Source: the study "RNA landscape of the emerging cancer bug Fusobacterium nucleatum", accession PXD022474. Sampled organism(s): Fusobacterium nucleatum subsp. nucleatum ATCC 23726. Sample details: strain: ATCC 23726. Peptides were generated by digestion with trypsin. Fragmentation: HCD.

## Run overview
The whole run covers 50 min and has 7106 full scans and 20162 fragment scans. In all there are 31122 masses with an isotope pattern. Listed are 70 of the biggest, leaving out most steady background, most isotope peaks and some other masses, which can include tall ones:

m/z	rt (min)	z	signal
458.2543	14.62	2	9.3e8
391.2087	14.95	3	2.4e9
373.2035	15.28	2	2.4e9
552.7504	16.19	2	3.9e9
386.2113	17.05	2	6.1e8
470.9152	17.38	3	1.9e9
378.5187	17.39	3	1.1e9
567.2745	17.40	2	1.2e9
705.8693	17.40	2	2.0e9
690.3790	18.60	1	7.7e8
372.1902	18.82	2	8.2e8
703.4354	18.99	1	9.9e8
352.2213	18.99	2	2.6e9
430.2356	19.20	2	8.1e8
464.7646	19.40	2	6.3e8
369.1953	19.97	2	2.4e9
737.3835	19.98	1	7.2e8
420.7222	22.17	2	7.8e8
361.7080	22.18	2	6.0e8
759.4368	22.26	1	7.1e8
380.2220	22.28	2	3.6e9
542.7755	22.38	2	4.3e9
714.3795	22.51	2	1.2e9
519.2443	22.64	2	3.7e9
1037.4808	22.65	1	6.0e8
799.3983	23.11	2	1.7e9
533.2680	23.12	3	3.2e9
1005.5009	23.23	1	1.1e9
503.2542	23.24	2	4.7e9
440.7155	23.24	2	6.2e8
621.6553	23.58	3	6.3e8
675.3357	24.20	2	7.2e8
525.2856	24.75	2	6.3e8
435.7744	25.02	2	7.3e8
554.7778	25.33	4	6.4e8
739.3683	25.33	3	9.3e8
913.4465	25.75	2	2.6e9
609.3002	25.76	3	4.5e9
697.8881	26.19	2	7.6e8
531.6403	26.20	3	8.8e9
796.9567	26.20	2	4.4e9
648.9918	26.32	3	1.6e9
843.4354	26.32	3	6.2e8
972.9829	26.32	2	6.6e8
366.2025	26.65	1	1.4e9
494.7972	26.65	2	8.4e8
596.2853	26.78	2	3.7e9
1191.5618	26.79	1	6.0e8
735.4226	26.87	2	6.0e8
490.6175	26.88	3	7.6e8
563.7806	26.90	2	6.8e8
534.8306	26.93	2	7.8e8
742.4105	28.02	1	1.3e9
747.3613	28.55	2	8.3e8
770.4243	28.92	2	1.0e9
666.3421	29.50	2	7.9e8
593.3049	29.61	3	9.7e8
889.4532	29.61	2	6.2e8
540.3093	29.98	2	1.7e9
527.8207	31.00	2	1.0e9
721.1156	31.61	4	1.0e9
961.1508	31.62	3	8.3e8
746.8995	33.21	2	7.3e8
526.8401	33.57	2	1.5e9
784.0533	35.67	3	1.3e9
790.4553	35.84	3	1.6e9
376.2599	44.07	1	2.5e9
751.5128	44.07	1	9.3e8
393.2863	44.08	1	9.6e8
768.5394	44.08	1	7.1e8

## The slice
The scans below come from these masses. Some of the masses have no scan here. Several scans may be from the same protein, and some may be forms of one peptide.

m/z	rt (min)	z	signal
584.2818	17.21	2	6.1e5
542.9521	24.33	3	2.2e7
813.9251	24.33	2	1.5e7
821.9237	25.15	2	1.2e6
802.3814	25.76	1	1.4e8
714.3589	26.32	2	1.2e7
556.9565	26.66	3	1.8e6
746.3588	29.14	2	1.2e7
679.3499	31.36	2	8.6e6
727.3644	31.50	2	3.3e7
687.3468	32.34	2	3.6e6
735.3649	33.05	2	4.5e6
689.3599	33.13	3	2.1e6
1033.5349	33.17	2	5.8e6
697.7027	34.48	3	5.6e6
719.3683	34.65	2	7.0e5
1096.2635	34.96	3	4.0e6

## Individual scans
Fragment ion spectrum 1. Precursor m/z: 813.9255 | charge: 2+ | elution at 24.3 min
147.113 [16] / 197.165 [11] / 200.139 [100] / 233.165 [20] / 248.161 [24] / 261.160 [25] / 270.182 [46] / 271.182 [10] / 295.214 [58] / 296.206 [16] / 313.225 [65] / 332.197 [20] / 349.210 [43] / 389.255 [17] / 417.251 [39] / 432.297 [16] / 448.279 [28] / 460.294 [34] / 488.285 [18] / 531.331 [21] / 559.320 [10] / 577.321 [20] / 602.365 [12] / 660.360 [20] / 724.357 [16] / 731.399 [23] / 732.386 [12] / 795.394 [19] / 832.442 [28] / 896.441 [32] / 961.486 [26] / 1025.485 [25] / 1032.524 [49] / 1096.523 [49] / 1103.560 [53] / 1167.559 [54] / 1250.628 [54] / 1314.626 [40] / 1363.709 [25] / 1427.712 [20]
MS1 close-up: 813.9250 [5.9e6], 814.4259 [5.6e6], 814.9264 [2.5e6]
Putative peptide: AKLFAAETAM[Oxidation]EVTTK
How sure: high
From: Acyl-CoA dehydrogenase, C-terminal domain protein (bcd2, D5RDU9)
Peak annotations: b2 (200.14); b3 (313.23); b3-H2O (295.21); y11 (1167.56); y12-CH4SO (1250.63); y11-CH4SO (1103.56); b10-H2O (1032.52); y10 (1096.52); y3 (349.21); y12 (1314.63); b4 (460.29); y8 (896.44); y8-CH4SO (832.44); y4 (448.28); y9-CH4SO (961.49); y9 (1025.49); int. LF (261.16); y13-CH4SO (1363.71); y2 (248.16); y7-CH4SO (731.40); b5 (531.33); y13 (1427.71); y5 (577.32); int. LFA (332.20); int. LF-CO (233.17); y6-CH4SO (660.36); y7 (795.39); int. KLF (389.26); y6 (724.36); a4 (432.30); y1 (147.11); b6 (602.37)

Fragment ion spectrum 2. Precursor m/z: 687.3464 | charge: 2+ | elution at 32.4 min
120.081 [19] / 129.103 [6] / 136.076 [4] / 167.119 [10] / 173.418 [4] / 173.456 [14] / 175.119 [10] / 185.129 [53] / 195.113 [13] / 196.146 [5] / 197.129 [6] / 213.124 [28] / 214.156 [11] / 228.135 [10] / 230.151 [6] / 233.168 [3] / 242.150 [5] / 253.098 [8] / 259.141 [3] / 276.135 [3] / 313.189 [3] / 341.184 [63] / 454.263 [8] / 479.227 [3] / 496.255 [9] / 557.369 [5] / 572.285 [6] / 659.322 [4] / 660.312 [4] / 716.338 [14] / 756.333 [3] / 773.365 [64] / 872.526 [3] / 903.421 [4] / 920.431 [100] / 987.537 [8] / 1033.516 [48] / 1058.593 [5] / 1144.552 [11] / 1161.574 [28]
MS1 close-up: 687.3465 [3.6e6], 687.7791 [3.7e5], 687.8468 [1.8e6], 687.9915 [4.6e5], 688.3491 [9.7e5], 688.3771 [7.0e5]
Putative peptide: [Acetyl]-AVQIFGGYGYTR
How sure: fairly high
From: Acyl-CoA dehydrogenase, C-terminal domain protein (bcd2, D5RDU9)
Peak annotations: y8 (920.43); y7 (773.37); b3 (341.18); a2 (185.13); y9 (1033.52); b2 (213.12); y10 (1161.57); imm(F) (120.08); y6 (716.34); b2-H2O (195.11); y10-NH3 (1144.55); int. QI-CO (214.16); y1 (175.12); int. VQ (228.14); y4 (496.26); b4 (454.26); y10-H2O++ (572.29); int. QI (242.15); y5 (659.32); imm(Y) (136.08); y2-NH3 (259.14); a3 (313.19); y7-NH3 (756.33); y4-NH3 (479.23)

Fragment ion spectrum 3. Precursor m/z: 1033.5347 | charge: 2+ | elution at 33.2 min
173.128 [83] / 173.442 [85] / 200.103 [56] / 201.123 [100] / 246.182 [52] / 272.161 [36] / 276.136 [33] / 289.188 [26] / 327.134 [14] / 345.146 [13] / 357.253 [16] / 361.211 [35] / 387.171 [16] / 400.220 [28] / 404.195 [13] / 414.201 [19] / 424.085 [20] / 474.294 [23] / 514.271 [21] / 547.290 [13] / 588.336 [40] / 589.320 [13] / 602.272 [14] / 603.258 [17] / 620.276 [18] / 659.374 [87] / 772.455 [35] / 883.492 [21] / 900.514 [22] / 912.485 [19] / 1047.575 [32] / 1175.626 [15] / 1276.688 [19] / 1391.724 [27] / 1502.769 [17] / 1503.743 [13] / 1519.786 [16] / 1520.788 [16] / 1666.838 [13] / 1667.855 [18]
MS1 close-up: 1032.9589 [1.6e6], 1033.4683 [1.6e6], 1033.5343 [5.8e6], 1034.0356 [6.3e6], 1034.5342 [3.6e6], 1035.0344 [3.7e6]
Putative peptide: SLAQFQN[Deamidated]TQFQIANLDVK
How sure: high
From: Acyl-CoA dehydrogenase, C-terminal domain protein (bcd2, D5RDU9)
Peak annotations: b2 (201.12); y6 (659.37); a2 (173.13); int. AQ (200.10); y2 (246.18); y5 (588.34); b3 (272.16); y3 (361.21); y7 (772.46); int. QF (276.14); y9 (1047.58); b4 (400.22); y12 (1391.72); y4 (474.29); y8 (900.51); y8-NH3 (883.49); int. ANLD (414.20); y11 (1276.69); y14 iso1 (1667.86); y13-NH3 (1502.77); y13 iso1 (1520.79); y13 (1519.79); y10 (1175.63); y14 (1666.84); b5 (547.29); int. QFQ (404.20)

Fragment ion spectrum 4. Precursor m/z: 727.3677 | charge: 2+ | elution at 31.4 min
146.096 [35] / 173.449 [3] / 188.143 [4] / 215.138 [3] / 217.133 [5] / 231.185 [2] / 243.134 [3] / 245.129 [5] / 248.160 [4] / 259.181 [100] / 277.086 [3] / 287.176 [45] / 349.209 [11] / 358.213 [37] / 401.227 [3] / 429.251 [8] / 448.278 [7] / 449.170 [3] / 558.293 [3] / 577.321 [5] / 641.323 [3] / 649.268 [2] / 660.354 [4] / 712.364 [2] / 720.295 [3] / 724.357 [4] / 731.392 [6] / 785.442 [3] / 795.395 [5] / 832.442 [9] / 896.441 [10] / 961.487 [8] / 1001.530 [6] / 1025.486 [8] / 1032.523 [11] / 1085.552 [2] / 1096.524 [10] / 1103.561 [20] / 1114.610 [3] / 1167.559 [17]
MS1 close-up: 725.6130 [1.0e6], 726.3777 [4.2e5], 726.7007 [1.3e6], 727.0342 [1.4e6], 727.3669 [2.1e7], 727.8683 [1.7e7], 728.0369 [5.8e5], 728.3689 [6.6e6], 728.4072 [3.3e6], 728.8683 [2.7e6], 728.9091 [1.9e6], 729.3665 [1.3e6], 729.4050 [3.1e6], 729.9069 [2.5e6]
Against scan 1, the neutral mass is about 173.12 Da lighter. Recurring here: scan 1's y4, y5, y6, y7, y8, y9, y10 and y11. Shifted by that mass: scan 1's b4 to 287.18 (b2 here), b5 to 358.21 (b3 here), b6 to 429.25 (b4 here).
Putative peptide: [Delta:H(2)C(2)]-LFAAETAM[Oxidation]EVTTK
How sure: fairly high
From: Acyl-CoA dehydrogenase, C-terminal domain protein (bcd2, D5RDU9)
Peak annotations: a2 (259.18); b2 (287.18); b3 (358.21); y11-CH4SO (1103.56); y11 (1167.56); y3 (349.21); y10-CH4SO (1032.52); y10 (1096.52); y8 (896.44); y8-CH4SO (832.44); y9-CH4SO (961.49); y9 (1025.49); b4 (429.25); y4 (448.28); y7-CH4SO (731.39); y5 (577.32); y7 (795.40); y6-CH4SO (660.35); y6 (724.36); y2 (248.16); b5 (558.29); int. ETAM[Oxidation] (449.17); int. M[Oxidation]E (277.09); b7-H2O (712.36)

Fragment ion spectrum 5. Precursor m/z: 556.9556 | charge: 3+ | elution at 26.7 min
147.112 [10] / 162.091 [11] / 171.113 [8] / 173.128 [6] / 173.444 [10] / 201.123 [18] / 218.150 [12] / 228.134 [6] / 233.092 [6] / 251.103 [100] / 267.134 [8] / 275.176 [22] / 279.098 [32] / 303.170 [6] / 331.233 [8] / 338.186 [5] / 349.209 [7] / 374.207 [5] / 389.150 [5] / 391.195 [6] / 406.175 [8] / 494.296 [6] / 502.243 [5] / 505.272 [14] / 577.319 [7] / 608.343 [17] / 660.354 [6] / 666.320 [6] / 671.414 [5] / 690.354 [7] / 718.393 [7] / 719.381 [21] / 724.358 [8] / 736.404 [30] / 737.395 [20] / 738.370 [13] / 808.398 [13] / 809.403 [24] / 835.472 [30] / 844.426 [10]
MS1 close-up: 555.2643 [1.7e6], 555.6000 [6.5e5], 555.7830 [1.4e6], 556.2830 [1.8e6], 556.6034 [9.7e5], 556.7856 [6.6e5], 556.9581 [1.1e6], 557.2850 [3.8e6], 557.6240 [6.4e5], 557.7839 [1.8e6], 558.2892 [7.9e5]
Putative peptide: [Acetyl]-AKLFAAETAM[Oxidation]EVTTK
How sure: very low
From: Acyl-CoA dehydrogenase, C-terminal domain protein (bcd2, D5RDU9), if the peptide is right
Peak annotations: y1 (147.11); y6 (724.36); y3 (349.21); y5 (577.32); y6-CH4SO (660.35)

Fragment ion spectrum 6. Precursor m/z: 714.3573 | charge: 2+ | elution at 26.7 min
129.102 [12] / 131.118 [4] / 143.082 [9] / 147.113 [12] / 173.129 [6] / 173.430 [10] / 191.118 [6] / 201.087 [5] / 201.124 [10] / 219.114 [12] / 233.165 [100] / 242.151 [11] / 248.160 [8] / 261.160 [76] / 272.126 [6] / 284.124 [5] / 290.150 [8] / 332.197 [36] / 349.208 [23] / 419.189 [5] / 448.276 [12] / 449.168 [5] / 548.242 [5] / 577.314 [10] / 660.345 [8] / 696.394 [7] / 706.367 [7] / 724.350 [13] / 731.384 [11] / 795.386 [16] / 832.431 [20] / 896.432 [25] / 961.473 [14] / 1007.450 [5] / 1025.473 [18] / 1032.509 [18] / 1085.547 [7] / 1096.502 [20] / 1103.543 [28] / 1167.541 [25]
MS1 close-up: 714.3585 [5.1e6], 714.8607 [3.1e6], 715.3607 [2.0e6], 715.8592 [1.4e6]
Against scan 4, this peptide measures about 26.02 Da lighter. The peaks in common include that scan's y4, y5, y6, y7, y8, y9, y10 and y11. Moved by the same mass: scan 4's b2 to 261.16, b3 to 332.20.
Putative peptide: LFAAETAM[Oxidation]EVTTK
How sure: high
From: Acyl-CoA dehydrogenase, C-terminal domain protein (bcd2, D5RDU9)
Peak annotations: a2 (233.17); b2 (261.16); b3 (332.20); y11-CH4SO (1103.54); y8 (896.43); y11 (1167.54); y3 (349.21); y10 (1096.50); y8-CH4SO (832.43); y10-CH4SO (1032.51); y9 (1025.47); y7 (795.39); y9-CH4SO (961.47); y6 (724.35); y4 (448.28); int. FA (219.11); y1-H2O (129.10); y1 (147.11); y7-CH4SO (731.38); y5 (577.31); int. VT (201.12); int. AA (143.08); y2 (248.16); int. FAA (290.15); int. FA-CO (191.12); int. VT-CO (173.13); int. AE (201.09); y9-H2O (1007.45); int. ETAM[Oxidation] (449.17); int. FAAE (419.19)

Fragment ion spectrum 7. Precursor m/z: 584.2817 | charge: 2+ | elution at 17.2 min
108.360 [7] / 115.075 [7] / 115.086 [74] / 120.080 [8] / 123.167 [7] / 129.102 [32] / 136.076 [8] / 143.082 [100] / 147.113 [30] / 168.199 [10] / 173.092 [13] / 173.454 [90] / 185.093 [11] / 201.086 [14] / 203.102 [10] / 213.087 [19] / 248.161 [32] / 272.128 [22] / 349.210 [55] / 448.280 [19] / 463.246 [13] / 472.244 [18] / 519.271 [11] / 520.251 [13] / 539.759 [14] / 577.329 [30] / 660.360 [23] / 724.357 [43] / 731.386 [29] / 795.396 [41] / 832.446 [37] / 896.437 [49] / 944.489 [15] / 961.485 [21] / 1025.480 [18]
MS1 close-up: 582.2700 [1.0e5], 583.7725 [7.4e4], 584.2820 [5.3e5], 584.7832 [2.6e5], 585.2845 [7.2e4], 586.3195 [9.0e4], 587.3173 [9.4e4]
Relative to scan 6, the neutral mass is about 260.15 Da lighter. The peaks in common include scan 6's y1, y2, y3, y4, y6, y7, y8 and y9.
Putative peptide: AAETAM[Oxidation]EVTTK
How sure: high
From: Acyl-CoA dehydrogenase, C-terminal domain protein (bcd2, D5RDU9)
Peak annotations: b2 (143.08); a2 (115.09); y3 (349.21); y8 (896.44); y6 (724.36); y7 (795.40); y8-CH4SO (832.45); y1-H2O (129.10); y2 (248.16); y5 (577.33); y1 (147.11); y6-CH4SO (660.36); b3 (272.13); y9-CH4SO (961.49); y4 (448.28); y9 (1025.48); y10-H2O++ (539.76); int. AE (201.09); int. TA (173.09); int. TT-H2O (185.09); int. TT (203.10)

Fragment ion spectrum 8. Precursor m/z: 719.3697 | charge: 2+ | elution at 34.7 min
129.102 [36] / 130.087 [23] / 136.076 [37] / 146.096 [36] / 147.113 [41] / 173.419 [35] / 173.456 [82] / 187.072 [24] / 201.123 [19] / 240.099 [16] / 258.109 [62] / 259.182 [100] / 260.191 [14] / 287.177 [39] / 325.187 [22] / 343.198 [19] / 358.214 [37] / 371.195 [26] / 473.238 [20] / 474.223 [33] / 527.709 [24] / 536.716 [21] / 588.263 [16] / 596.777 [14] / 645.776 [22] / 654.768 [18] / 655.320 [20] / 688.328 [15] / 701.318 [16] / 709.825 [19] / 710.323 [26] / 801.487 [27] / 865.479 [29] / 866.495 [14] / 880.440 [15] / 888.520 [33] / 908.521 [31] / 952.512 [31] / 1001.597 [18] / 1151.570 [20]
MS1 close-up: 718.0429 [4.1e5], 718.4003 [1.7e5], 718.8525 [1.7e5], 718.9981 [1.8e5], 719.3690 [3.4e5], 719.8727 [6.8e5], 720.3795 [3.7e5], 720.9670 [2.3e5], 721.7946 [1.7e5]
Putative peptide: [Delta:H(2)C(2)]-LFAAETAMEVTTK
How sure: very low
From: Acyl-CoA dehydrogenase, C-terminal domain protein (bcd2, D5RDU9), if the peptide is right
Peak annotations: a2 (259.18); y1 (147.11); b2 (287.18); b3 (358.21); y1-H2O (129.10); y1-NH3 (130.09); y11 (1151.57); y8 (880.44)

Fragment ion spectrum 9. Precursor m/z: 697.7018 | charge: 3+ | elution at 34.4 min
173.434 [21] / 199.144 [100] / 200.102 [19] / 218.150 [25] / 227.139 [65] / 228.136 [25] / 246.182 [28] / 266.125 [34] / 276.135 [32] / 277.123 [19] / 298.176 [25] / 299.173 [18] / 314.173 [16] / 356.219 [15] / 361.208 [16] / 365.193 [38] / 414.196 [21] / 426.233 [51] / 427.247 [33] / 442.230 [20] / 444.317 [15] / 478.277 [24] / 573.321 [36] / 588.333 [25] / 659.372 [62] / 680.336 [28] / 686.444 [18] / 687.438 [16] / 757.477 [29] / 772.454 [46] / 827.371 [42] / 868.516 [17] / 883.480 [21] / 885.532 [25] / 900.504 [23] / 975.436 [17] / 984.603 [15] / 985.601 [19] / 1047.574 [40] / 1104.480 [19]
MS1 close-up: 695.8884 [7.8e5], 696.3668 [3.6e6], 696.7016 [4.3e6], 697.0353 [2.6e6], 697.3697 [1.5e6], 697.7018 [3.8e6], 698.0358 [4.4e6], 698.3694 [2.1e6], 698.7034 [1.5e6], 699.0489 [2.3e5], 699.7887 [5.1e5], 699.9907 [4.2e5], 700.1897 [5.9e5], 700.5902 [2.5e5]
Against scan 3, this peptide measures about 25.03 Da heavier. Shared peaks include that scan's y2, y3, y5, y6, y7, y8 and y9.
Putative peptide: [Delta:H(2)C(2)]-SLAQFQNTQFQIANLDVK
How sure: fairly high
From: Acyl-CoA dehydrogenase, C-terminal domain protein (bcd2, D5RDU9)
Peak annotations: a2 (199.14); b2 (227.14); y6 (659.37); b4 (426.23); y7 (772.45); y9 (1047.57); int. QF (276.14); y2 (246.18); b3 (298.18); y5 (588.33); int. NL (228.14); y8 (900.50); int. ANLD (414.20); y8-NH3 (883.48); int. NLDV (442.23); int. AQ (200.10); int. IAN (299.17); y3 (361.21)

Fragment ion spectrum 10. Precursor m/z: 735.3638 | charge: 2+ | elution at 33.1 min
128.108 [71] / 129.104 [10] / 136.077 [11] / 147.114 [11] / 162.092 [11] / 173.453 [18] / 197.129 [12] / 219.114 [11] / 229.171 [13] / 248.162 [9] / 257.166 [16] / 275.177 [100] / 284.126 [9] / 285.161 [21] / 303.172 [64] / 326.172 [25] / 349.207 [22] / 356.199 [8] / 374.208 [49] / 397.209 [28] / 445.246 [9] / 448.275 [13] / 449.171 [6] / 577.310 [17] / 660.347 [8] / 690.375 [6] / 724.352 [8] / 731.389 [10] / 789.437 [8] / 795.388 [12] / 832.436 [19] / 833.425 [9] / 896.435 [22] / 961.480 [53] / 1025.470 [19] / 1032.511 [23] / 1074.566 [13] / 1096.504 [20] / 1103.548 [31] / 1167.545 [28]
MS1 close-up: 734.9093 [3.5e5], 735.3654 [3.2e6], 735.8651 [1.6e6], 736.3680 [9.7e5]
Compared with scan 6, the neutral mass is about 42.01 Da heavier. Shared peaks include scan 6's y4, y5, y6, y7, y8, y9, y10 and y11. Shifted by that mass: that scan's b2 to 303.17, b3 to 374.21.
Putative peptide: [Acetyl]-LFAAETAM[Oxidation]EVTTK
How sure: fairly high
From: Acyl-CoA dehydrogenase, C-terminal domain protein (bcd2, D5RDU9)
Peak annotations: a2 (275.18); a1 (128.11); b2 (303.17); y9-CH4SO (961.48); b3 (374.21); y11-CH4SO (1103.55); y11 (1167.55); y10-CH4SO (1032.51); y8 (896.44); y3 (349.21); b2-H2O (285.16); y10 (1096.50); y8-CH4SO (832.44); y9 (1025.47); y5 (577.31); y4 (448.28); y7 (795.39); y1 (147.11); int. FA (219.11); y7-CH4SO (731.39); b4 (445.25); y2 (248.16); y6 (724.35); b3-H2O (356.20); int. ETAM[Oxidation] (449.17)

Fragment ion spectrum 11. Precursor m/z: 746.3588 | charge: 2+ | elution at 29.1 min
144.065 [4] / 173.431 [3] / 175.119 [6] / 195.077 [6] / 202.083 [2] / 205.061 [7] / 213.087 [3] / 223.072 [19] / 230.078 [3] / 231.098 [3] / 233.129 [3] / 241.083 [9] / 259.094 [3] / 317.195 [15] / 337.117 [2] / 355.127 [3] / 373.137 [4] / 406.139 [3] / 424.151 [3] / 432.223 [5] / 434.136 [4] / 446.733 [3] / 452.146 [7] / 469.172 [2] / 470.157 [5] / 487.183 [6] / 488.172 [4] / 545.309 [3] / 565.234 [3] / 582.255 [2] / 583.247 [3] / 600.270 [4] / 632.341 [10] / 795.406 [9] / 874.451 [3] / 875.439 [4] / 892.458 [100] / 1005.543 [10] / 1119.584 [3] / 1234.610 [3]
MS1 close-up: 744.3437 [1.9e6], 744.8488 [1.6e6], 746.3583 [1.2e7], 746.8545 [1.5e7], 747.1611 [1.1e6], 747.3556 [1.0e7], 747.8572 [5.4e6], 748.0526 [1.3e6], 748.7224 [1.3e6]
Putative peptide: [Acetyl]-ESNNLPYSLDAAR
How sure: medium
From: Acyl-CoA dehydrogenase, C-terminal domain protein (bcd2, D5RDU9), if the peptide is right
Peak annotations: y8 (892.46); y3 (317.20); y6 (632.34); y9 (1005.54); b2-H2O (241.08); y7 (795.41); y1 (175.12); b4 (487.18); y4 (432.22); b4-NH3 (470.16); y8-NH3 (875.44); b5 (600.27); a1 (144.07); b3 (373.14); b2 (259.09); a2 (231.10); y10 (1119.58); y5 (545.31); y8++ (446.73); y8-H2O (874.45); b3-H2O (355.13); b4-H2O (469.17); b5-H2O (582.26); int. SN (202.08)

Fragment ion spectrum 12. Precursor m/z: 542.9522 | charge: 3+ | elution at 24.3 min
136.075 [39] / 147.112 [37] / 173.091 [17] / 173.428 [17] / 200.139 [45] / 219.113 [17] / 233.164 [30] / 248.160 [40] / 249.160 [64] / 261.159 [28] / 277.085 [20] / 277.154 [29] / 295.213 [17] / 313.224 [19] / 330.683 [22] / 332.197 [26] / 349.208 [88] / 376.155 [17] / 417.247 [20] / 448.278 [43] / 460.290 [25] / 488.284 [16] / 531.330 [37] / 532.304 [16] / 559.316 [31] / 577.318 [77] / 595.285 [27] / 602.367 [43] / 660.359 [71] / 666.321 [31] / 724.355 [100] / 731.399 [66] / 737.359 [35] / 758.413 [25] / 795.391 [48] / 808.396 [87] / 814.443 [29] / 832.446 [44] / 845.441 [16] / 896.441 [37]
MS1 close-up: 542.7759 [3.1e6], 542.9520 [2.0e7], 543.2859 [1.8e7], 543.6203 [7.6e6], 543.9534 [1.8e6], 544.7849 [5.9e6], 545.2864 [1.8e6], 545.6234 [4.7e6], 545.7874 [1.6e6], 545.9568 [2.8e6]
Same neutral mass as scan 1, at another charge and at about the same time. Recurring here: that scan's y1, y2, y3, y4, y5, y6, y7 and y8.
Putative peptide: AKLFAAETAM[Oxidation]EVTTK
How sure: high
From: Acyl-CoA dehydrogenase, C-terminal domain protein (bcd2, D5RDU9)
Peak annotations: y6 (724.36); y3 (349.21); y5 (577.32); y6-CH4SO (660.36); b7 (731.40); y7 (795.39); b2 (200.14); b8 (832.45); b6 (602.37); y4 (448.28); y2 (248.16); y1 (147.11); y8 (896.44); b5 (531.33); y5-H2O (559.32); int. LF-CO (233.16); b8-H2O (814.44); int. LF (261.16); int. LFA (332.20); b4 (460.29); int. M[Oxidation]E (277.09); b3 (313.22); int. M[Oxidation]EV (376.16); b3-H2O (295.21); int. TA (173.09); int. FA (219.11)
Probably mixed in: LYAAAGAEYR, 2+, precursor 542.78. Ions: b2 (277.15); y5 (595.29); y6 (666.32); y7 (737.36); y8 (808.40)

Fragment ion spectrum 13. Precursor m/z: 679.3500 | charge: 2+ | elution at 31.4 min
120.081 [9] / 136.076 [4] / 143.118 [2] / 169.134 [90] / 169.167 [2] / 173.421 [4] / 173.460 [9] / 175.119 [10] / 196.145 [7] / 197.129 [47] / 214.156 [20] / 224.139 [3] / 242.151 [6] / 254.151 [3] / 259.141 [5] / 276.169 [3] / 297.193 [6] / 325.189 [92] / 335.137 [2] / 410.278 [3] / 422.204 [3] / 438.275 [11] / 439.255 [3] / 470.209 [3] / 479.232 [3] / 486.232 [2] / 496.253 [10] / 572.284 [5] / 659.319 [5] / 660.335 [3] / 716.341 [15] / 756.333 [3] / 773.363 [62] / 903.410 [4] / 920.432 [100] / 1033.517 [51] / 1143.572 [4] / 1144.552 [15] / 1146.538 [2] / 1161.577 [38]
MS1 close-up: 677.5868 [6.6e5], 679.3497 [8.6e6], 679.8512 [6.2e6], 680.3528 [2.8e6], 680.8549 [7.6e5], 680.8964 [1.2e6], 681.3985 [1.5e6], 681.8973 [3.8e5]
Relative to scan 2, this peptide measures about 15.99 Da lighter. The peaks in common include that scan's y1, y4, y5, y6, y7, y8, y9 and y10. Shifted by that mass: scan 2's b2 to 197.13, b3 to 325.19, b4 to 438.28.
Putative peptide: [Delta:H(2)C(2)]-AVQIFGGYGYTR
How sure: fairly high
From: Acyl-CoA dehydrogenase, C-terminal domain protein (bcd2, D5RDU9)
Peak annotations: y8 (920.43); b3 (325.19); a2 (169.13); y7 (773.36); y9 (1033.52); b2 (197.13); y10 (1161.58); int. QI-CO (214.16); y10-NH3 (1144.55); y6 (716.34); b4 (438.28); y1 (175.12); y4 (496.25); imm(F) (120.08); int. QI (242.15); a3 (297.19); y10-H2O++ (572.28); y5 (659.32); y2-NH3 (259.14); y8-NH3 (903.41); imm(Y) (136.08); y10-H2O (1143.57); y7-NH3 (756.33); a4 (410.28); y2 (276.17); y4-NH3 (479.23); y3-NH3 (422.20); int. GGYG (335.14)

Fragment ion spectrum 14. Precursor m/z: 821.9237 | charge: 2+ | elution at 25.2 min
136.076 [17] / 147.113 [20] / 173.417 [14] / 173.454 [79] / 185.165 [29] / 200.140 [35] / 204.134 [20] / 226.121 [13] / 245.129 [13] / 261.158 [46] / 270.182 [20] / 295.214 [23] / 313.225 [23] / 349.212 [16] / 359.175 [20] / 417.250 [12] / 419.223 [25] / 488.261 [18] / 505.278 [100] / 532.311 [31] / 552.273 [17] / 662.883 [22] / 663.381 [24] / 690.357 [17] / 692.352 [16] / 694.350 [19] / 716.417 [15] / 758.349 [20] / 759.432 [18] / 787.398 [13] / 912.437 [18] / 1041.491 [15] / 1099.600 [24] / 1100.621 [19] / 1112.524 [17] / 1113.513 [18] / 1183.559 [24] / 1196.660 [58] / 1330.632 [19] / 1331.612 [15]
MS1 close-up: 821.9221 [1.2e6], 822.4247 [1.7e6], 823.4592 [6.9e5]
Relative to scan 1, the neutral mass is about 16.00 Da heavier. The peaks in common include scan 1's b2, b3, y1 and y3. Moved by the same mass: scan 1's y8 to 912.44, y9 to 1041.49, y10 to 1112.52, y11 to 1183.56, y12 to 1330.63.
Putative peptide: AKLFAAETAM[Dioxidation]EVTTK
How sure: fairly high
From: Acyl-CoA dehydrogenase, C-terminal domain protein (bcd2, D5RDU9)
Peak annotations: b2 (200.14); y11 (1183.56); b3-H2O (295.21); b3 (313.23); y1 (147.11); y12 (1330.63); y8 (912.44); y10 (1112.52); y3 (349.21); y9 (1041.49)

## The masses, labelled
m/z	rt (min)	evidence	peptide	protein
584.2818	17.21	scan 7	AAETAM[Oxidation]EVTTK	bcd2
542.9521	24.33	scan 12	AKLFAAETAM[Oxidation]EVTTK	bcd2
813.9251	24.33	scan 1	AKLFAAETAM[Oxidation]EVTTK	bcd2
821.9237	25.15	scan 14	AKLFAAETAM[Dioxidation]EVTTK	bcd2
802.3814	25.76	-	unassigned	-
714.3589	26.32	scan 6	LFAAETAM[Oxidation]EVTTK	bcd2
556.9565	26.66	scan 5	[Acetyl]-AKLFAAETAM[Oxidation]EVTTK (only a guess)	bcd2, if the peptide is right
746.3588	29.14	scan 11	[Acetyl]-ESNNLPYSLDAAR (uncertain)	bcd2, if the peptide is right
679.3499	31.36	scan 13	[Delta:H(2)C(2)]-AVQIFGGYGYTR	bcd2
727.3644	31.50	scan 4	[Delta:H(2)C(2)]-LFAAETAM[Oxidation]EVTTK	bcd2
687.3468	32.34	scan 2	[Acetyl]-AVQIFGGYGYTR	bcd2
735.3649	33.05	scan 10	[Acetyl]-LFAAETAM[Oxidation]EVTTK	bcd2
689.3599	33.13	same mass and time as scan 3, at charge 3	SLAQFQN[Deamidated]TQFQIANLDVK	bcd2
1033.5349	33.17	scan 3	SLAQFQN[Deamidated]TQFQIANLDVK	bcd2
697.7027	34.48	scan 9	[Delta:H(2)C(2)]-SLAQFQNTQFQIANLDVK	bcd2
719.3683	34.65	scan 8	[Delta:H(2)C(2)]-LFAAETAMEVTTK (only a guess)	bcd2, if the peptide is right
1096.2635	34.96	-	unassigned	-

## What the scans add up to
- Scans 1, 2, 3, 4, 6, 7, 9, 10, 12, 13 and 14: 5 peptides of Acyl-CoA dehydrogenase, C-terminal domain protein (bcd2, D5RDU9). These scans cover residues 276-293 and 321-347 of its 381 residues. Scans 5, 8 and 11 may belong here too.